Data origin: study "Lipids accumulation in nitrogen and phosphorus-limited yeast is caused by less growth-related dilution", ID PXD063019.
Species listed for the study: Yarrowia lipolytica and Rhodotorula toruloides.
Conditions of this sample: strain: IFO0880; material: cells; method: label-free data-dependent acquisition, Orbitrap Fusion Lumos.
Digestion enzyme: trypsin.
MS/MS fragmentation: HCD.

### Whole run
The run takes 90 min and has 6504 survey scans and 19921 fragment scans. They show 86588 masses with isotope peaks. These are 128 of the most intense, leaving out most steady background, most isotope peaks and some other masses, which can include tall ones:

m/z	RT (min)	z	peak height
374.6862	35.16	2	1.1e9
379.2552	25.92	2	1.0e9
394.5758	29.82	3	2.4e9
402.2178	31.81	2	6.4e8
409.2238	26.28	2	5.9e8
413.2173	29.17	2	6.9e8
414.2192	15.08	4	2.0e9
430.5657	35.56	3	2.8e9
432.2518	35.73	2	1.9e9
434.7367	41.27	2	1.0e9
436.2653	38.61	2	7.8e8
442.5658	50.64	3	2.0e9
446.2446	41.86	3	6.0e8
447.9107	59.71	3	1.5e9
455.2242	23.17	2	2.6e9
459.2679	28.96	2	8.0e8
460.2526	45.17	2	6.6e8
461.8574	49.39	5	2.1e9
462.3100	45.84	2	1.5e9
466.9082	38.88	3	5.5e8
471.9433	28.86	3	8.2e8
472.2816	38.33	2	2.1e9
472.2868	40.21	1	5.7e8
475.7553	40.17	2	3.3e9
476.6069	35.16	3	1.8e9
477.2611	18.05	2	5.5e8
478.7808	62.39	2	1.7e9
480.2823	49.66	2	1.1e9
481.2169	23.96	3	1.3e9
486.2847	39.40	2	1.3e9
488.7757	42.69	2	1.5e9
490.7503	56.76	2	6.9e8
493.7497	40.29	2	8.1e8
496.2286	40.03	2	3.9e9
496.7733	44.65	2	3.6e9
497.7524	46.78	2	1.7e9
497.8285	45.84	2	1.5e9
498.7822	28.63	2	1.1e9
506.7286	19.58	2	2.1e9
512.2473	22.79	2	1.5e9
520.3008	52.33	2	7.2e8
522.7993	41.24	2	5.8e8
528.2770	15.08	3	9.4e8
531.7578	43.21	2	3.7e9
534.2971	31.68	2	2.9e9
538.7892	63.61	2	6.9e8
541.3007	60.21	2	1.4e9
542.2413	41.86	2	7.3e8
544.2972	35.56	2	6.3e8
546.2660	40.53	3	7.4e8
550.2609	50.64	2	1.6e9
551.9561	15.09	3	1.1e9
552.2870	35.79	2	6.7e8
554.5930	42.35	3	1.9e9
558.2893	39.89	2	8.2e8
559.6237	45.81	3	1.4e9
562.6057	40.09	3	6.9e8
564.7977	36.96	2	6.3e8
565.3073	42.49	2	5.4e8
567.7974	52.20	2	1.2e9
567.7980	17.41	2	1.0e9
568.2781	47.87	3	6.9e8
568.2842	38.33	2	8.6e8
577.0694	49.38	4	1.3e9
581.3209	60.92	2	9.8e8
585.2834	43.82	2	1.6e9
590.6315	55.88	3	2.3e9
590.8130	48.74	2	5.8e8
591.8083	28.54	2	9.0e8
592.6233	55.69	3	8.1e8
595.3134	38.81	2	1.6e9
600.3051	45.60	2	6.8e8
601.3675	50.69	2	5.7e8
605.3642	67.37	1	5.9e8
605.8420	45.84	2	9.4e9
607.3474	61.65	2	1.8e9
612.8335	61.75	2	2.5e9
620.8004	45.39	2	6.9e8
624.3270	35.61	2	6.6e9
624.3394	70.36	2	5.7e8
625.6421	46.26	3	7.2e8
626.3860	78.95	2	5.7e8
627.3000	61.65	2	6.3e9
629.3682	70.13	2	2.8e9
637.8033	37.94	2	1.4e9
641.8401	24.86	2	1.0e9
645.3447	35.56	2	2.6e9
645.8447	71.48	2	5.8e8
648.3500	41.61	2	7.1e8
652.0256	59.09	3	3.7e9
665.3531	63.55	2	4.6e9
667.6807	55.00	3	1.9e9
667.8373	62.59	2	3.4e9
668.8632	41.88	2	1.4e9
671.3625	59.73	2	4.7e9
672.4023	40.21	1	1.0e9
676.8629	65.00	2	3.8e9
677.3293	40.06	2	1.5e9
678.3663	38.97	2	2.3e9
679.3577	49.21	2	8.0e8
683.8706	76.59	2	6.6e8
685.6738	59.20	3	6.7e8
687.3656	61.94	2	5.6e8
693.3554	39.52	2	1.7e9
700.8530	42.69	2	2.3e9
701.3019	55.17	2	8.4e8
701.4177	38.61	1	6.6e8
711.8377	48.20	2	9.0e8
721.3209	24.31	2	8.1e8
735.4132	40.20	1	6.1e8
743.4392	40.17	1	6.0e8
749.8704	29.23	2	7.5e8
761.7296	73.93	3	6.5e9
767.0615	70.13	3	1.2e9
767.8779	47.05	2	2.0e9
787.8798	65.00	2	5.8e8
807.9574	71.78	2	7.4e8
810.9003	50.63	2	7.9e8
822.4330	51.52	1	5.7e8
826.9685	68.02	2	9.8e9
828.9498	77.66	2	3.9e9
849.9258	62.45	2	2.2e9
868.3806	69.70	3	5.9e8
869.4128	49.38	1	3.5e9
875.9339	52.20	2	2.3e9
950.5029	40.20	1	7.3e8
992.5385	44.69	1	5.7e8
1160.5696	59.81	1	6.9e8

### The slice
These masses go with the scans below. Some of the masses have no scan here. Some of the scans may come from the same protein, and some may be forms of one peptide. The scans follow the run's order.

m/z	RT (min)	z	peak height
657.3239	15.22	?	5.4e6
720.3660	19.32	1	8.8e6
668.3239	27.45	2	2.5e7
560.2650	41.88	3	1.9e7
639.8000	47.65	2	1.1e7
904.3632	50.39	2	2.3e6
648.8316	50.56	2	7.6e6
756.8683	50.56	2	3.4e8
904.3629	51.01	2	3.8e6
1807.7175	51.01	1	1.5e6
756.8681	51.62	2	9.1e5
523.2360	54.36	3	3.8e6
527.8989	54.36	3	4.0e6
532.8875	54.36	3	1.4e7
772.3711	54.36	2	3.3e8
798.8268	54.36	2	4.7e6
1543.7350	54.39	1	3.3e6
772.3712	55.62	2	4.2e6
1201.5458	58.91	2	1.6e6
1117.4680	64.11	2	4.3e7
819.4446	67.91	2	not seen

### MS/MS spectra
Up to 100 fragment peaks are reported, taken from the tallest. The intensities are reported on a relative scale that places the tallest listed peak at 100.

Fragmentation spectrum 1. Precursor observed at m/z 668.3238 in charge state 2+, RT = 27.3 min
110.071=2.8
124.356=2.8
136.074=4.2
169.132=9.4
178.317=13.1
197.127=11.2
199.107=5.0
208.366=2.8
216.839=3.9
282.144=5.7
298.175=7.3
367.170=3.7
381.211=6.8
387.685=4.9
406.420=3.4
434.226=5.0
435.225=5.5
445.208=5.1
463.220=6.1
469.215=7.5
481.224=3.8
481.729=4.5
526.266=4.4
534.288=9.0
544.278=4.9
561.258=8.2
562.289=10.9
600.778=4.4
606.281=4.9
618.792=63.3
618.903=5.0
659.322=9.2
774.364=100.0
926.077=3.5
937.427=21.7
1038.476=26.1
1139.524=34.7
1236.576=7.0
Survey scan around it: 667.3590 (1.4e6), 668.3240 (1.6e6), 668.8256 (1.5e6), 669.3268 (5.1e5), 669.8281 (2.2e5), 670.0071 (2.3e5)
Explained peaks:
mz,ion
434.226,y4
774.364,y8
387.685,y8 2+
937.427,y9
469.215,y9 2+
1038.476,y10
1139.524,y11
1236.576,y12
618.792,y12 2+
197.127,b2
298.175,b3
562.289,b5
561.258,y11-H2O 2+
381.211,b4-H2O
544.278,b5-H2O
169.132,a2
659.322,prec-H2O 2+
199.107,internal-PT
463.220,internal-PTTY
136.074,imm Y
Proposed sequence: VPTTYPAGDESAK
Confidence in the match: firm, 99%

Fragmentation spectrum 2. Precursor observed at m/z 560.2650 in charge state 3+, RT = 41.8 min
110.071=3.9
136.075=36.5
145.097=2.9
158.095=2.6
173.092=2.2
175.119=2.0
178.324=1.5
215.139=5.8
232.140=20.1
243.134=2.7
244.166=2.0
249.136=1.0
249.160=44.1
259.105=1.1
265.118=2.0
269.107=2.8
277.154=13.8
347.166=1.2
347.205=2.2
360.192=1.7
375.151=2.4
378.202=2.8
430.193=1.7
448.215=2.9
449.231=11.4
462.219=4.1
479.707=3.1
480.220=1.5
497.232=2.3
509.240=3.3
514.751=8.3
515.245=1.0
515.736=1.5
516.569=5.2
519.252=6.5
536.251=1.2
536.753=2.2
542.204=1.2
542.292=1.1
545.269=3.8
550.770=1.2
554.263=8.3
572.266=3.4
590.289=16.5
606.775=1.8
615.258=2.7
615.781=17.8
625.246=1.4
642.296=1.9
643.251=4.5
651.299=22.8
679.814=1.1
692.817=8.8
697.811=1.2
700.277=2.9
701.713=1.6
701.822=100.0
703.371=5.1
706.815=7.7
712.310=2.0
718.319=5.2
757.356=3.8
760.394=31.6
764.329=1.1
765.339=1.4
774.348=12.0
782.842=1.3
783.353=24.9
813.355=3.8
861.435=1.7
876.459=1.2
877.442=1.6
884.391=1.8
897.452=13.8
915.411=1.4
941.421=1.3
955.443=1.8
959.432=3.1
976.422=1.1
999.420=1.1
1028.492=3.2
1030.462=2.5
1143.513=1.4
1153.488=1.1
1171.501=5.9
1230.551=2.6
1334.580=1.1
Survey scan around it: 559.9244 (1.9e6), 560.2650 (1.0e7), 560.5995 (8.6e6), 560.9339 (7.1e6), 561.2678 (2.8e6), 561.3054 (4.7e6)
Explained peaks:
mz,ion
175.119,y1
232.140,y2
347.166,y3
448.215,y4
519.252,y5
590.289,y6
703.371,y7
760.394,y8
897.452,y9
1028.492,y10
514.751,y10 2+
1143.513,y11
572.266,y11 2+
1230.551,y12
615.781,y12 2+
701.822,y14 2+
783.353,y15 2+
277.154,b2
378.202,b3
651.299,b6
976.422,b9
158.095,y1-NH3
606.775,y12-H2O 2+
642.296,y13-H2O 2+
692.817,y14-H2O 2+
774.348,y15-H2O 2+
360.192,b3-H2O
764.329,b7-H2O
479.707,b9-H2O 2+
536.251,b10-H2O 2+
249.160,a2
554.263,prec-H2O 3+
145.097,internal-TA-CO
173.092,internal-TA
265.118,internal-YT
269.107,internal-MH
375.151,internal-TASD
110.071,imm H
136.075,imm Y
Proposed sequence: LYTASDMHGIAATDGR
Confidence in the match: firm, 99%

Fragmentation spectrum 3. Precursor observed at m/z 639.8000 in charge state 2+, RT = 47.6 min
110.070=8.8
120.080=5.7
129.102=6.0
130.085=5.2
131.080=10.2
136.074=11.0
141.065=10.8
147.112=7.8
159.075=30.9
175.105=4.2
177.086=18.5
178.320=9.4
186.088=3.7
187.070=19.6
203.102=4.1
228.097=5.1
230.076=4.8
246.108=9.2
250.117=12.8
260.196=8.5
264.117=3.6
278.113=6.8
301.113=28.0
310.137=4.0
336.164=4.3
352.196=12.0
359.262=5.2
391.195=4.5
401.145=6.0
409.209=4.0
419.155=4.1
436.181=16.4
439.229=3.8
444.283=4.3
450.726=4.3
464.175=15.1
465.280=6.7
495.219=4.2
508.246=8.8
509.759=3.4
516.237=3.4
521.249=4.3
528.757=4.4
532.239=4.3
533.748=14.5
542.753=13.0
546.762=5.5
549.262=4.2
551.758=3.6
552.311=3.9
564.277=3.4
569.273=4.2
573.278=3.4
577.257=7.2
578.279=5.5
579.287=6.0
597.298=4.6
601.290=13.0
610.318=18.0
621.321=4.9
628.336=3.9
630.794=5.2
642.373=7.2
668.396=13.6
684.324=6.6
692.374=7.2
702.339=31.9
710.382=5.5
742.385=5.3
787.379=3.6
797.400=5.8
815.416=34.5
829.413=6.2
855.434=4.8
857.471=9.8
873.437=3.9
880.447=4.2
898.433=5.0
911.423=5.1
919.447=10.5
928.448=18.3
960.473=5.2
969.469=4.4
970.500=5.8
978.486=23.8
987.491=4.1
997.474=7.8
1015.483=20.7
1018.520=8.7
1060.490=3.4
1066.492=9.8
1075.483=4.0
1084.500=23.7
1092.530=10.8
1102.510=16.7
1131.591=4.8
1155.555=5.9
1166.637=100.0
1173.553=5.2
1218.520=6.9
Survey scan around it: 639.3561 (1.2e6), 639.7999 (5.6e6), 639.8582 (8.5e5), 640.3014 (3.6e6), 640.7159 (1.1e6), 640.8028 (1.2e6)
Explained peaks:
mz,ion
177.086,y2
264.117,y3
601.290,y6
702.339,y7
815.416,y8
978.486,y9
1092.530,y10
546.762,y10 2+
187.070,b2
301.113,b3
464.175,b4
577.257,b5
928.448,b8
1015.483,b9
508.246,b9 2+
1102.510,b10
551.758,b10 2+
1173.553,b11
246.108,y3-H2O
684.324,y7-H2O
797.400,y8-H2O
960.473,y9-H2O
1075.483,y10-NH3
911.423,b8-NH3
997.474,b9-H2O
1084.500,b10-H2O
542.753,b10-H2O 2+
578.279,b11-H2O 2+
159.075,a2
436.181,a4
549.262,a5
630.794,prec-H2O 2+
230.076,internal-DN
250.117,internal-NY-CO
278.113,internal-NY
352.196,internal-LTH
391.195,internal-NYL
439.229,internal-THLS
465.280,internal-LTHL
110.070,imm H
136.074,imm Y
Proposed sequence: ADNYLTHLSSAS
Confidence in the match: firm, 99%

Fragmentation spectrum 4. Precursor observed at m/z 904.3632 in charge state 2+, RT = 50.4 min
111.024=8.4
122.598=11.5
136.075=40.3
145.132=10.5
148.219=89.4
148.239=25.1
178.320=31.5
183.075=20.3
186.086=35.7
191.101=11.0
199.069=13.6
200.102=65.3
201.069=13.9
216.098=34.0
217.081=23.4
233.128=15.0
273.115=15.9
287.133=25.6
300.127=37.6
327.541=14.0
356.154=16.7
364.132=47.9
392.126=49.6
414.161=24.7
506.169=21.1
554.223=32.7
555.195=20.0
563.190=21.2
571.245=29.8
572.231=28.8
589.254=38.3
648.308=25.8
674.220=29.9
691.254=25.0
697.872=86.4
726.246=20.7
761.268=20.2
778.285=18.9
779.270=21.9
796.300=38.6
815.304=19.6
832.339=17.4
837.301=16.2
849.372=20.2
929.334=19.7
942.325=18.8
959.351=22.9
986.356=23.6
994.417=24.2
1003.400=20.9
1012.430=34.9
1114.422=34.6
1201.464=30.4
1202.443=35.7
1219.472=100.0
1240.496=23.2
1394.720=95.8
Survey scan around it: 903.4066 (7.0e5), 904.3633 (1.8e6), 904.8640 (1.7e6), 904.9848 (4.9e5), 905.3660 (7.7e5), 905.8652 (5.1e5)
Explained peaks:
mz,ion
959.351,y7
1219.472,y9
200.102,b2
287.133,b3
589.254,b6
849.372,b8
1012.430,b9
1240.496,b10
216.098,y2-H2O
217.081,y2-NH3
273.115,y3-H2O
778.285,y6-H2O
779.270,y6-NH3
942.325,y7-NH3
1201.464,y9-H2O
1202.443,y9-NH3
183.075,b2-NH3
356.154,b4-H2O
571.245,b6-H2O
572.231,b6-NH3
832.339,b8-NH3
994.417,b9-H2O
186.086,internal-GQ
300.127,internal-NGQ
364.132,internal-YC(+125.05)-CO
392.126,internal-YC(+125.05)
506.169,internal-C(+125.05)YN
563.190,internal-C(+125.05)YNG
815.304,internal-PYYC(+125.05)Y
136.075,imm Y
Proposed sequence: AQSSTNPYYC(+125.05)YNGQS
Confidence in the match: good, 90%

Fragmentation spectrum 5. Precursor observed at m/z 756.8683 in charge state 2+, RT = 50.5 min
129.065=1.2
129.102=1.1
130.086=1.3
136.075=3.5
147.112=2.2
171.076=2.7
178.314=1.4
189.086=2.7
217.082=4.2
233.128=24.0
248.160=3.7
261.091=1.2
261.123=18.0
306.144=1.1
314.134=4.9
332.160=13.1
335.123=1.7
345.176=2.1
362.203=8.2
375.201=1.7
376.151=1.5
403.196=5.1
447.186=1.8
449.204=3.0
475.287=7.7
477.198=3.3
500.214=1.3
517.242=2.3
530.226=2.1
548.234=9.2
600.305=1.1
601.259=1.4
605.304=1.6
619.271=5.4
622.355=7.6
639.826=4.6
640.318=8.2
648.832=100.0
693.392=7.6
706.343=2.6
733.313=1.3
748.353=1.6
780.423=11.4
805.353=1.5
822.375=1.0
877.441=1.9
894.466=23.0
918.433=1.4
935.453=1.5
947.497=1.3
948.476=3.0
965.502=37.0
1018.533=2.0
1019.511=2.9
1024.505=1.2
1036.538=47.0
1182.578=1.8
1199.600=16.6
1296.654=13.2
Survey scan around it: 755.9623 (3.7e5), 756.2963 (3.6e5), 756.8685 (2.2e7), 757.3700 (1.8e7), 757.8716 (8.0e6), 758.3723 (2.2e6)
Explained peaks:
mz,ion
147.112,y1
248.160,y2
362.203,y3
475.287,y4
622.355,y5
693.392,y6
780.423,y7
894.466,y8
965.502,y9
1036.538,y10
1199.600,y11
600.305,y11 2+
1296.654,y12
648.832,y12 2+
706.343,y13 2+
217.082,b2
314.134,b3
477.198,b4
548.234,b5
619.271,b6
733.313,b7
129.102,y1-H2O
130.086,y1-NH3
345.176,y3-NH3
877.441,y8-NH3
947.497,y9-H2O
948.476,y9-NH3
1018.533,y10-H2O
1019.511,y10-NH3
1182.578,y11-NH3
639.826,y12-H2O 2+
640.318,y12-NH3 2+
530.226,b5-H2O
601.259,b6-H2O
189.086,a2
449.204,a4
748.353,prec-NH3 2+
233.128,internal-PY-CO
261.123,internal-PY
306.144,internal-YAA
332.160,internal-PYA
375.201,internal-FLN
376.151,internal-DPY
403.196,internal-PYAA
447.186,internal-DPYA
517.242,internal-PYAAN
136.075,imm Y
Proposed sequence: TDPYAANSAFLNTK
Confidence in the match: firm, 99%

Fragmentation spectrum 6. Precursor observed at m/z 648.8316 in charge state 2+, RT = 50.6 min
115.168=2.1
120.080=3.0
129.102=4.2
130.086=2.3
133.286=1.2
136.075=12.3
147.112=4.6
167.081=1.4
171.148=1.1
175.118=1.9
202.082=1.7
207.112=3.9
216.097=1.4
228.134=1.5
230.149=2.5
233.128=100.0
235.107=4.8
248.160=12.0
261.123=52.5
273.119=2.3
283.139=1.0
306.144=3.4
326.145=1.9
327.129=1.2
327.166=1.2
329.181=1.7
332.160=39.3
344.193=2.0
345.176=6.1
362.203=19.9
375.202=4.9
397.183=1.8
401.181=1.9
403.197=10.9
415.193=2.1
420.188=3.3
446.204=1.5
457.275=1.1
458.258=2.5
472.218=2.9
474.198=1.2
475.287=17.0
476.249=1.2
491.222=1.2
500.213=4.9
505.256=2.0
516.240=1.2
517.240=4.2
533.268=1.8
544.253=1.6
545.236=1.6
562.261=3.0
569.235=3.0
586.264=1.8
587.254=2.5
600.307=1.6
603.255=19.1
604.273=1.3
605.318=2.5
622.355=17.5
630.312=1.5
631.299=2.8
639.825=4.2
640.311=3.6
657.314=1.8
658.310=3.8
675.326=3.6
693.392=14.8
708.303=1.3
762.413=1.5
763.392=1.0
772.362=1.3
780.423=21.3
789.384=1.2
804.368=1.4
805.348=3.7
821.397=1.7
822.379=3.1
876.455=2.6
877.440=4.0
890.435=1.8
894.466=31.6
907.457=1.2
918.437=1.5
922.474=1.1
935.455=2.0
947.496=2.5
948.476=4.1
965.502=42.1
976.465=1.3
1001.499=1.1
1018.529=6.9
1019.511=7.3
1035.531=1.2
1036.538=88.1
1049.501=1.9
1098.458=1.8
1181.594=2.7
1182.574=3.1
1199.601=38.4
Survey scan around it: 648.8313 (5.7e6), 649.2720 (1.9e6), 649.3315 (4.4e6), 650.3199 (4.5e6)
Against scan 5, this peptide measures about 216.07 Da lighter. The two peak together, so the shorter may have broken off the longer in the ion source. Shared peaks include scan 5's y5, y6, y7, y8, y9, y10, y11 and y11 2+. Moved by the same mass: that scan's b4 to 261.123 (b2 here), b5 to 332.160 (b3 here), b6 to 403.197 (b4 here), b7 to 517.240 (b5 here).
Explained peaks:
mz,ion
147.112,y1
248.160,y2
362.203,y3
475.287,y4
622.355,y5
693.392,y6
780.423,y7
894.466,y8
965.502,y9
1036.538,y10
1199.601,y11
600.307,y11 2+
261.123,b2
332.160,b3
403.197,b4
517.240,b5
604.273,b6
822.379,b8
935.455,b9
1049.501,b10
129.102,y1-H2O
130.086,y1-NH3
230.149,y2-H2O
344.193,y3-H2O
345.176,y3-NH3
457.275,y4-H2O
458.258,y4-NH3
762.413,y7-H2O
763.392,y7-NH3
876.455,y8-H2O
877.440,y8-NH3
947.496,y9-H2O
948.476,y9-NH3
1018.529,y10-H2O
1019.511,y10-NH3
1181.594,y11-H2O
1182.574,y11-NH3
500.213,b5-NH3
586.264,b6-H2O
804.368,b8-H2O
805.348,b8-NH3
918.437,b9-NH3
233.128,a2
375.202,a4
639.825,prec-H2O 2+
202.082,internal-NS
207.112,internal-YA-CO
216.097,internal-NT
228.134,internal-LN
235.107,internal-YA
273.119,internal-ANS
306.144,internal-YAA
329.181,internal-LNT
420.188,internal-YAAN
476.249,internal-FLNT
120.080,imm F
136.075,imm Y
Proposed sequence: PYAANSAFLNTK
Confidence in the match: firm, 99%

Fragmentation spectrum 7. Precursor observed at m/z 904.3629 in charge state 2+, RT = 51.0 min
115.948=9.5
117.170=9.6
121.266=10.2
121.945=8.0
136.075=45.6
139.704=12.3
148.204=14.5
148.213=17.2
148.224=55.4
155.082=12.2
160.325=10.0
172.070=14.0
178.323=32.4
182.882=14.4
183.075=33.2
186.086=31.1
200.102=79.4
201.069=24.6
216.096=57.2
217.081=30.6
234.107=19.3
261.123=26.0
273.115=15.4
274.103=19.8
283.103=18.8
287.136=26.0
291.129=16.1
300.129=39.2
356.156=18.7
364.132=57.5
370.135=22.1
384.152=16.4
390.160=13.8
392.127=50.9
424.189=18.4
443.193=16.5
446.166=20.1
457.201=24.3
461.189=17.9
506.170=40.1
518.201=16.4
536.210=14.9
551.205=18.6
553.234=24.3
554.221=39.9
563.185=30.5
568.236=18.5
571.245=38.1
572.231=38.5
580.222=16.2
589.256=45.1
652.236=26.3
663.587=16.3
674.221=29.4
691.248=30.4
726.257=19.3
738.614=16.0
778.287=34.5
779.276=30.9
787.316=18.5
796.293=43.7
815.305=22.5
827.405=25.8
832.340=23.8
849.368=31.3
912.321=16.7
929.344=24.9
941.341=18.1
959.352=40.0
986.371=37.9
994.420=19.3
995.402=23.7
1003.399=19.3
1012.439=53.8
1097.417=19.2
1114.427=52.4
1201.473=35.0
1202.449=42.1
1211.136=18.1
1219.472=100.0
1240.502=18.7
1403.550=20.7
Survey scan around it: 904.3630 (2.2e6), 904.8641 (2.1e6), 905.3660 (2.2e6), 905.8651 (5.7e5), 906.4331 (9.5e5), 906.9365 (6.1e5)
The same precursor as scan 4. Recurring here: scan 4's b2, b3, b6, b8, b9, b10, y7 and y9.
Explained peaks:
mz,ion
234.107,y2
291.129,y3
568.236,y5
796.293,y6
959.352,y7
1219.472,y9
200.102,b2
287.136,b3
589.256,b6
849.368,b8
1012.439,b9
1240.502,b10
1403.550,b11
216.096,y2-H2O
217.081,y2-NH3
273.115,y3-H2O
274.103,y3-NH3
551.205,y5-NH3
778.287,y6-H2O
779.276,y6-NH3
941.341,y7-H2O
1201.473,y9-H2O
1202.449,y9-NH3
183.075,b2-NH3
356.156,b4-H2O
457.201,b5-H2O
571.245,b6-H2O
572.231,b6-NH3
832.340,b8-NH3
994.420,b9-H2O
995.402,b9-NH3
172.070,internal-NG
186.086,internal-GQ
261.123,internal-PY
300.129,internal-NGQ
364.132,internal-YC(+125.05)-CO
390.160,internal-SSTN
392.127,internal-YC(+125.05)
506.170,internal-C(+125.05)YN
815.305,internal-PYYC(+125.05)Y
929.344,internal-PYYC(+125.05)YN
136.075,imm Y
Proposed sequence: AQSSTNPYYC(+125.05)YNGQS
Confidence in the match: firm, 99%

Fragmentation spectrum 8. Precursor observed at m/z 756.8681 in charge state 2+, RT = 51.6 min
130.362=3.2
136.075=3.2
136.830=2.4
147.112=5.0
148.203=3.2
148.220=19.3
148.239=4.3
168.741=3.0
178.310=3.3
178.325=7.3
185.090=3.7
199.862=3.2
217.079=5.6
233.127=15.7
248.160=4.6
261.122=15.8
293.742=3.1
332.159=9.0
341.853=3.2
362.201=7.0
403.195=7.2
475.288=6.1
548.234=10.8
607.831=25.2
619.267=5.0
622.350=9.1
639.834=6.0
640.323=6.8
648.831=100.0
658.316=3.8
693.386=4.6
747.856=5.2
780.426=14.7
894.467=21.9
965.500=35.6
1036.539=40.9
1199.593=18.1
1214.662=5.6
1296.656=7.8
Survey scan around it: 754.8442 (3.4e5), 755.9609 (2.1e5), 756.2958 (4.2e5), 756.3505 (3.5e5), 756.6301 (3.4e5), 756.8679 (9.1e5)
Same precursor as scan 5. The peaks in common include that scan's y6, y7, y8, y9, y10, y11, y12 and y12 2+.
Explained peaks:
mz,ion
147.112,y1
248.160,y2
362.201,y3
475.288,y4
622.350,y5
693.386,y6
780.426,y7
894.467,y8
965.500,y9
1036.539,y10
1199.593,y11
1296.656,y12
648.831,y12 2+
217.079,b2
548.234,b5
619.267,b6
639.834,y12-H2O 2+
640.323,y12-NH3 2+
747.856,prec-H2O 2+
233.127,internal-PY-CO
261.122,internal-PY
332.159,internal-PYA
403.195,internal-PYAA
136.075,imm Y
Proposed sequence: TDPYAANSAFLNTK
Confidence in the match: firm, 99%

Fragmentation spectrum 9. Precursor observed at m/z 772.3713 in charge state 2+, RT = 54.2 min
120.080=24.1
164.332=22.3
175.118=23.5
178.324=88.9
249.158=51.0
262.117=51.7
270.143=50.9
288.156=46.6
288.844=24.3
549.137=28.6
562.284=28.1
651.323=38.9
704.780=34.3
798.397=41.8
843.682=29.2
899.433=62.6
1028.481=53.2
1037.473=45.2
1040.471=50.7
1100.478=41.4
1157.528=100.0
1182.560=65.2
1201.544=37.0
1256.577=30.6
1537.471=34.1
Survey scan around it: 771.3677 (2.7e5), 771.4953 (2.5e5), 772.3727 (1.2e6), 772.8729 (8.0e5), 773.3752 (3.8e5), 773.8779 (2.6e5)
Explained peaks:
mz,ion
175.118,y1
651.323,y5
798.397,y6
899.433,y7
1028.481,y8
1157.528,y9
1256.577,y10
288.156,b3
270.143,b3-H2O
120.080,imm F
Proposed sequence: SSLVEETFYQGQR
Confidence in the match: firm, 99%

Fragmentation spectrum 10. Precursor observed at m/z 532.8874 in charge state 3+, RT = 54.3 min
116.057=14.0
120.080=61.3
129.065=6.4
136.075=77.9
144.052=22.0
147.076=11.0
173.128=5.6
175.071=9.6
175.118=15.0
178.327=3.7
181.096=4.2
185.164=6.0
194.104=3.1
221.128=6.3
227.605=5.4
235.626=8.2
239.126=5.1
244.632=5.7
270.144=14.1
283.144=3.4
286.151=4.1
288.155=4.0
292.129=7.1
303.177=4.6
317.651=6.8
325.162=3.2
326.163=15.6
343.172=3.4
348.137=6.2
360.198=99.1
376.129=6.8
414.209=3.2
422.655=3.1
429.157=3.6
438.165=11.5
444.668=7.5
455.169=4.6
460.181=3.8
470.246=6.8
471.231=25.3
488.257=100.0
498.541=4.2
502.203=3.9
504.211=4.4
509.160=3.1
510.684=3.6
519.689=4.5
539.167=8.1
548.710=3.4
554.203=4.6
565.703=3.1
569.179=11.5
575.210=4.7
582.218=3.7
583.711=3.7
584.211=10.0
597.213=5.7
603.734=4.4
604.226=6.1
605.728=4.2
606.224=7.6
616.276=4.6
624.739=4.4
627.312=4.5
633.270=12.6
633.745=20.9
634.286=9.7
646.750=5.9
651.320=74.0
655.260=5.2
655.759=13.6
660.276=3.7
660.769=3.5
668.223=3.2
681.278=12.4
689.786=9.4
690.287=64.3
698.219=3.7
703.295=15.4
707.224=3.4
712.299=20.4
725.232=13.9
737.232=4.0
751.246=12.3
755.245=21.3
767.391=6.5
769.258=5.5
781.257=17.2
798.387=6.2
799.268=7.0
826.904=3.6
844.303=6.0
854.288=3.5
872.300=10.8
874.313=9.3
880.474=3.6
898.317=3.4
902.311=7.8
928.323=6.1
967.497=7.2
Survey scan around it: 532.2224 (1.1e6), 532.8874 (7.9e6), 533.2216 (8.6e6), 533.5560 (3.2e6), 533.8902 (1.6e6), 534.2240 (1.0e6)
Compared with scan 9, this peptide measures about 52.91 Da heavier. The peaks in common include that scan's b3, y1, y5 and y6.
Explained peaks:
mz,ion
175.118,y1
303.177,y2
360.198,y3
488.257,y4
244.632,y4 2+
651.320,y5
326.163,y5 2+
798.387,y6
655.260,y10 2+
175.071,b2
288.155,b3
569.179,b5
698.219,b6
799.268,b7
286.151,y2-NH3
343.172,y3-NH3
470.246,y4-H2O
471.231,y4-NH3
317.651,y5-NH3 2+
270.144,b3-H2O
781.257,b7-H2O
928.323,b8-H2O
147.076,a2
292.129,internal-YQ
120.080,imm F
136.075,imm Y
Proposed sequence: SSLVEETFYQGQR + an iron(III) ion in place of three protons (+52.911 Da) (site open)
Confidence in the match: good, 90%

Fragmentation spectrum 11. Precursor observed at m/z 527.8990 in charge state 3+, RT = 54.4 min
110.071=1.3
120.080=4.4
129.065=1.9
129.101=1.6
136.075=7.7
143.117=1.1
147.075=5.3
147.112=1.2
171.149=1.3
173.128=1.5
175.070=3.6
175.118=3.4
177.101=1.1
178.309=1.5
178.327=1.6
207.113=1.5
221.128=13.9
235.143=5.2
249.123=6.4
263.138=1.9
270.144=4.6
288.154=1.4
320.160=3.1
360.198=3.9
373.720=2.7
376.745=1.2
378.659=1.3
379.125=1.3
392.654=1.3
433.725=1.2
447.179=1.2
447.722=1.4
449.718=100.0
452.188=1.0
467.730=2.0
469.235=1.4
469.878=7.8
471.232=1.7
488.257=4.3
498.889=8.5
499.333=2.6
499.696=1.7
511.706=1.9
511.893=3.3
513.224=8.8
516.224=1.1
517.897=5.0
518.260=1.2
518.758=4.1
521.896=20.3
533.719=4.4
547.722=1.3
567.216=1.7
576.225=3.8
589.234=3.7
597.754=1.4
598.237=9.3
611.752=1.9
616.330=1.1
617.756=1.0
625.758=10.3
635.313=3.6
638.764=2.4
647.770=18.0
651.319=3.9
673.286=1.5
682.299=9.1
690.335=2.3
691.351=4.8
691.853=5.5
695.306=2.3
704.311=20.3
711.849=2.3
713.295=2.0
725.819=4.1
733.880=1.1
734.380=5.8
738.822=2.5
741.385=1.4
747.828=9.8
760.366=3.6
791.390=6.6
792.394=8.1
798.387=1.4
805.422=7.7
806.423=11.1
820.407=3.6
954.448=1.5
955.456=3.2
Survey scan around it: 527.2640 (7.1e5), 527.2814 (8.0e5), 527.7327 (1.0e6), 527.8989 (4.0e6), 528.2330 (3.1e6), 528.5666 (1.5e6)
Against scan 9, the neutral mass is about 37.95 Da heavier. Recurring here: that scan's b3, y1, y5 and y6.
Explained peaks:
mz,ion
175.118,y1
360.198,y3
488.257,y4
651.319,y5
798.387,y6
533.719,y8 2+
598.237,y9 2+
647.770,y10 2+
704.311,y11 2+
469.878,y11 3+
747.828,y12 2+
498.889,y12 3+
175.070,b2
288.154,b3
471.232,y4-NH3
589.234,y9-H2O 2+
638.764,y10-H2O 2+
695.306,y11-H2O 2+
738.822,y12-H2O 2+
270.144,b3-H2O
147.075,a2
521.896,prec-H2O 3+
120.080,imm F
136.075,imm Y
Proposed sequence: SSLVEETFYQGQR and a calcium ion in place of two protons (+37.947 Da), position not fixed by the fragments
Confidence in the match: good, 90%

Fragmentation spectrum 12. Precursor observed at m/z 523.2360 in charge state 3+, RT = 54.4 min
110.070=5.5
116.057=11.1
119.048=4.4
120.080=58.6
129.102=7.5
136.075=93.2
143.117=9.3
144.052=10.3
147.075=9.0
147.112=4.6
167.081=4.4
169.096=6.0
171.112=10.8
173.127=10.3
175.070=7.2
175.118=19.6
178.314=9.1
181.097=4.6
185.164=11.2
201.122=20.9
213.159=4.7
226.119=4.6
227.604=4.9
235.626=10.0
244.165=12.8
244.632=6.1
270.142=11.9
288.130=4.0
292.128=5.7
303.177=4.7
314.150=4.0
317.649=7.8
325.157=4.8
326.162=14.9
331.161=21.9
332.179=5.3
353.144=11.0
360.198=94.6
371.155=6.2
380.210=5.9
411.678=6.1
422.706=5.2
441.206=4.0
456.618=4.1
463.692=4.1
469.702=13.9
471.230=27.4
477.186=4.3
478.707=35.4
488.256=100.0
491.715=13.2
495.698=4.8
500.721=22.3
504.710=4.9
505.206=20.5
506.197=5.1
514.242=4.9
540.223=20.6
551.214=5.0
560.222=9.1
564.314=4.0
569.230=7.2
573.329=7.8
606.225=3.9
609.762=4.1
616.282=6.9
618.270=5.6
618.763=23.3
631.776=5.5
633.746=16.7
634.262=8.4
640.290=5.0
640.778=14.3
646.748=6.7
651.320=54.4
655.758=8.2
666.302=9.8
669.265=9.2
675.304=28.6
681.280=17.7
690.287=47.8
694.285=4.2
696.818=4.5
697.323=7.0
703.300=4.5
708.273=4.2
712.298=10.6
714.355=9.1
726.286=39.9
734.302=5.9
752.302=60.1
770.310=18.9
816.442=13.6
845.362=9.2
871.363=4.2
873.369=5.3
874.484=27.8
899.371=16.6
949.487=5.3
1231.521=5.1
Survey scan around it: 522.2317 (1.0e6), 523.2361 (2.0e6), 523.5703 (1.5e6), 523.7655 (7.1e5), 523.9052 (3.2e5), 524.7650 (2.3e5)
Against scan 11, the neutral mass is about 13.99 Da lighter. Shared peaks include scan 11's b2, y1, y3, y4 and y5. Moved by the same mass, divided by the ion's charge: scan 11's y10 2+ to 640.778, y11 2+ to 697.323.
Explained peaks:
mz,ion
175.118,y1
303.177,y2
360.198,y3
488.256,y4
244.632,y4 2+
651.320,y5
326.162,y5 2+
640.778,y10 2+
697.323,y11 2+
175.070,b2
540.223,b5
669.265,b6
770.310,b7
471.230,y4-NH3
317.649,y5-NH3 2+
631.776,y10-H2O 2+
270.142,b3-H2O
752.302,b7-H2O
899.371,b8-H2O
147.075,a2
173.127,internal-SL-CO
185.164,internal-LV-CO
201.122,internal-SL
213.159,internal-LV
292.128,internal-YQ
120.080,imm F
136.075,imm Y
Proposed sequence: SSLVEETFYQGQR, carrying an aluminium ion in place of three protons (+23.958 Da) at an undetermined site
Confidence in the match: good, 90%

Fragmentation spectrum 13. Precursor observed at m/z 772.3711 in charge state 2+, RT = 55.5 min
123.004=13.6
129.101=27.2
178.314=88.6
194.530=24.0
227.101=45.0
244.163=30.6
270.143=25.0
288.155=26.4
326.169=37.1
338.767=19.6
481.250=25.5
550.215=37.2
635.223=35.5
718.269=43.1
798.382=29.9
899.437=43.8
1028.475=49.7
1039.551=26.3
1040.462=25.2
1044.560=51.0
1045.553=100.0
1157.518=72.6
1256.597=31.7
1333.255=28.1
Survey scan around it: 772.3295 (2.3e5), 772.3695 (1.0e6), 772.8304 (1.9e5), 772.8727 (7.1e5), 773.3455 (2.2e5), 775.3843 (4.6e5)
The same precursor as scan 9. Recurring here: scan 9's b3, y6, y7, y8, y9 and y10.
Explained peaks:
mz,ion
798.382,y6
899.437,y7
1028.475,y8
1157.518,y9
1256.597,y10
288.155,b3
270.143,b3-H2O
Proposed sequence: SSLVEETFYQGQR
Confidence in the match: good, 90%

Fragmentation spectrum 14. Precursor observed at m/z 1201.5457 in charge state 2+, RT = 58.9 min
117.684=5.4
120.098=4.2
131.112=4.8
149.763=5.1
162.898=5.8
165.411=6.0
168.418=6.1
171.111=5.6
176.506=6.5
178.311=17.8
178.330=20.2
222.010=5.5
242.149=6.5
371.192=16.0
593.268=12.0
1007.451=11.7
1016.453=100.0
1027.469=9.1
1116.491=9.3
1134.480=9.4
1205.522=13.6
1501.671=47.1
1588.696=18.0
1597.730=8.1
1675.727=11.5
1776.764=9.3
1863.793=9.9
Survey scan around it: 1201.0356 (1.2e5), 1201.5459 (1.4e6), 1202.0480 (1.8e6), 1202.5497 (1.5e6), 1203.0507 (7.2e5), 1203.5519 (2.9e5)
Explained peaks:
mz,ion
593.268,y5
1134.480,y10
1205.522,y11
1501.671,y14
1588.696,y15
1675.727,y16
1776.764,y17
1863.793,y18
1016.453,y20 2+
1116.491,y22 2+
171.111,b2
242.149,b3
371.192,b4
1027.469,b21 2+
1007.451,y20-H2O 2+
Proposed sequence: VAAEPASTSSPAQAESSTHPFSGW
Confidence in the match: firm, 99%

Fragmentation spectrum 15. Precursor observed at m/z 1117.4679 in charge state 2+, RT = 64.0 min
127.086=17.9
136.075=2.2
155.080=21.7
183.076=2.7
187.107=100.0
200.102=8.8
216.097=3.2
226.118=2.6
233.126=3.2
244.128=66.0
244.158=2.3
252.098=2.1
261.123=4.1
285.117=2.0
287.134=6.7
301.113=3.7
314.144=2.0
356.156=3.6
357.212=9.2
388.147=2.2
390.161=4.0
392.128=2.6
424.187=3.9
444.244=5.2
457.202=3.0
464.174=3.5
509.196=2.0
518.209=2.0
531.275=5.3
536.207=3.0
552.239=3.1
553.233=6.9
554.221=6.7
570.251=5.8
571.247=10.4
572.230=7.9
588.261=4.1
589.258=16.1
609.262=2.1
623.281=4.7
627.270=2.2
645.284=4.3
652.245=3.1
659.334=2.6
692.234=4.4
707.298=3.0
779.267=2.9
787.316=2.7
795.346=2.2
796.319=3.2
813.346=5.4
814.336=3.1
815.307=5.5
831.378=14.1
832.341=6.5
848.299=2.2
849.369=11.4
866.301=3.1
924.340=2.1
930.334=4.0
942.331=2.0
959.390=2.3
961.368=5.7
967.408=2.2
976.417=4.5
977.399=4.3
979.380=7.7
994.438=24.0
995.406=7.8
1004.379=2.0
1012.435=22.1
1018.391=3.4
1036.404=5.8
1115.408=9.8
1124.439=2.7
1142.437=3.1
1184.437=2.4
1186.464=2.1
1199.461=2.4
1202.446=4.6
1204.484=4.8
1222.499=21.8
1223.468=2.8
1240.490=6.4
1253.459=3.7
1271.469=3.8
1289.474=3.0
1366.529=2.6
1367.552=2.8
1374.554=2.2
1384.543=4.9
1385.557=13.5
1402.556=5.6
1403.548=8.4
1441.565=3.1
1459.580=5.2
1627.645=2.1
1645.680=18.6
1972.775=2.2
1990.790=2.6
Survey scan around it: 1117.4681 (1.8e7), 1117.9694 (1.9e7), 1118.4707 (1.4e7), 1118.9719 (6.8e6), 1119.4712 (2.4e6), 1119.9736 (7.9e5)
Against scan 4, this peptide measures about 426.21 Da heavier. The peaks in common include that scan's b2, b3, b6, b8, b9 and b10. Moved by the same mass: that scan's y7 to 1385.557 (y12 here), y9 to 1645.680 (y14 here).
Explained peaks:
mz,ion
187.107,y2
244.128,y3
357.212,y4
444.244,y5
531.275,y6
659.334,y7
831.378,y9
994.438,y10
1222.499,y11
1385.557,y12
1645.680,y14
200.102,b2
287.134,b3
589.258,b6
849.369,b8
1012.435,b9
1240.490,b10
1403.548,b11
1990.790,b17
226.118,y3-H2O
1204.484,y11-H2O
1367.552,y12-H2O
1627.645,y14-H2O
183.076,b2-NH3
356.156,b4-H2O
457.202,b5-H2O
571.247,b6-H2O
572.230,b6-NH3
832.341,b8-NH3
995.406,b9-NH3
1223.468,b10-NH3
1972.775,b17-H2O
127.086,internal-GP-CO
155.080,internal-GP
216.097,internal-QS
233.126,internal-PY-CO
261.123,internal-PY
301.113,internal-N(+0.98)GQ
388.147,internal-N(+0.98)GQS
390.161,internal-SSTN
392.128,internal-YC(+125.05)
424.187,internal-PYY
464.174,internal-YN(+0.98)GQ
652.245,internal-PYYC(+125.05)
815.307,internal-PYYC(+125.05)Y
930.334,internal-PYYC(+125.05)YN(+0.98)
136.075,imm Y
Proposed sequence: AQSSTNPYYC(+125.05)YN(+0.98)GQSSLGPA
Confidence in the match: good, 95%

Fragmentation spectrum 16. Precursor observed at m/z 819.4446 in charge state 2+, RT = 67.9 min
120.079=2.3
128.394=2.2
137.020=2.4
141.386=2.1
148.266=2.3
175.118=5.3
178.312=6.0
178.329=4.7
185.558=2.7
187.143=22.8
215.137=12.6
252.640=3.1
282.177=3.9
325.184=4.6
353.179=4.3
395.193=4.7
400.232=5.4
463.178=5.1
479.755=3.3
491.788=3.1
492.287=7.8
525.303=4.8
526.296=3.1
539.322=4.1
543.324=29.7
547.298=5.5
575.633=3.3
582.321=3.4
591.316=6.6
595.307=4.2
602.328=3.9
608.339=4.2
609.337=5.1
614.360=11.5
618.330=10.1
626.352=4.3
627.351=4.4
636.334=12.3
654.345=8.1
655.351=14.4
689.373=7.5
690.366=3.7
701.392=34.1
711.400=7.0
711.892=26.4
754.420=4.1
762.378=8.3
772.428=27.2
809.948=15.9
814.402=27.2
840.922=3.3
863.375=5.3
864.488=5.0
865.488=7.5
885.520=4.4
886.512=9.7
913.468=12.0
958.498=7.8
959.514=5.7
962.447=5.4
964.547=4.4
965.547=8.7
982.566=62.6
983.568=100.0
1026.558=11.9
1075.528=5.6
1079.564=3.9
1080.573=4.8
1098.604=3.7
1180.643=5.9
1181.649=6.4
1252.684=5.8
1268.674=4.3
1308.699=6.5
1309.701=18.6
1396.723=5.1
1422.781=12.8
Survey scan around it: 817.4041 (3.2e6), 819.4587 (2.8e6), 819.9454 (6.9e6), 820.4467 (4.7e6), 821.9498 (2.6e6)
Explained peaks:
mz,ion
175.118,y1
602.328,y5
814.402,y7
913.468,y8
1026.558,y9
1268.674,y11
1396.723,y12
690.366,y12-NH3 2+
353.179,b3-NH3
595.307,b5-NH3
Proposed sequence: QIQELLVPDVEQAR
Confidence in the match: fair, 80%

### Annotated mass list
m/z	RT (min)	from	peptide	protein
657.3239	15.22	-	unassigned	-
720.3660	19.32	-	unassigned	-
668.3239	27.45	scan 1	VPTTYPAGDESAK	Clu domain-containing protein (A0A0K3C7H3)
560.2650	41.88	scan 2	LYTASDMHGIAATDGR	Clu domain-containing protein (A0A0K3C7H3)
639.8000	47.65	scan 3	ADNYLTHLSSAS	Clu domain-containing protein (A0A0K3C7H3)
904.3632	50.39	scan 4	AQSSTNPYYC(+125.05)YNGQS	FGENESH: predicted gene_9.479 protein (A0A0K3CKS7)
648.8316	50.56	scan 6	PYAANSAFLNTK	FGENESH: predicted gene_9.479 protein (A0A0K3CKS7)
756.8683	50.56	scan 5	TDPYAANSAFLNTK	FGENESH: predicted gene_9.479 protein (A0A0K3CKS7)
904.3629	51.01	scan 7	AQSSTNPYYC(+125.05)YNGQS	FGENESH: predicted gene_9.479 protein (A0A0K3CKS7)
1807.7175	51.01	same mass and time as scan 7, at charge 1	AQSSTNPYYC(+125.05)YNGQS	FGENESH: predicted gene_9.479 protein (A0A0K3CKS7)
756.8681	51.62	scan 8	TDPYAANSAFLNTK	FGENESH: predicted gene_9.479 protein (A0A0K3CKS7)
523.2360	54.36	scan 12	SSLVEETFYQGQR plus an aluminium ion in place of three protons (+23.958 Da), site not determined	Clu domain-containing protein (A0A0K3C7H3)
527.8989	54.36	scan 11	SSLVEETFYQGQR, carrying a calcium ion in place of two protons (+37.947 Da) at an undetermined site	Clu domain-containing protein (A0A0K3C7H3)
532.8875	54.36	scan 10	SSLVEETFYQGQR and an iron(III) ion in place of three protons (+52.911 Da), position not fixed by the fragments	Clu domain-containing protein (A0A0K3C7H3)
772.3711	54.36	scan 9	SSLVEETFYQGQR	Clu domain-containing protein (A0A0K3C7H3)
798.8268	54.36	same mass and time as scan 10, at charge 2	SSLVEETFYQGQR and an iron(III) ion in place of three protons (+52.911 Da), position not fixed by the fragments	Clu domain-containing protein (A0A0K3C7H3)
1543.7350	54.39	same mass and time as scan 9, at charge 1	SSLVEETFYQGQR	Clu domain-containing protein (A0A0K3C7H3)
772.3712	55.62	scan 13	SSLVEETFYQGQR	Clu domain-containing protein (A0A0K3C7H3)
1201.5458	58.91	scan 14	VAAEPASTSSPAQAESSTHPFSGW	Clu domain-containing protein (A0A0K3C7H3)
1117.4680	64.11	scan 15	AQSSTNPYYC(+125.05)YN(+0.98)GQSSLGPA	FGENESH: predicted gene_9.479 protein (A0A0K3CKS7)
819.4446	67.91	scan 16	QIQELLVPDVEQAR (uncertain)	Clu domain-containing protein (A0A0K3C7H3), if the peptide is right

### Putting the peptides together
- Scans 1, 2, 3, 9, 10, 11, 12, 13 and 14: 5 peptides of Clu domain-containing protein (FGENESH: predicted gene_2.689, A0A0K3C7H3). These scans cover residues 271-294, 301-312, 632-644, 725-740 and 1162-1174 of its 1531 residues. Scan 16 may belong here too.
- Scans 4, 5, 6, 7, 8 and 15: 4 peptides of FGENESH: predicted gene_9.479 protein (FGENESH: predicted gene_9.479, A0A0K3CKS7). These scans cover residues 89-102 and 254-273 of its 273 residues.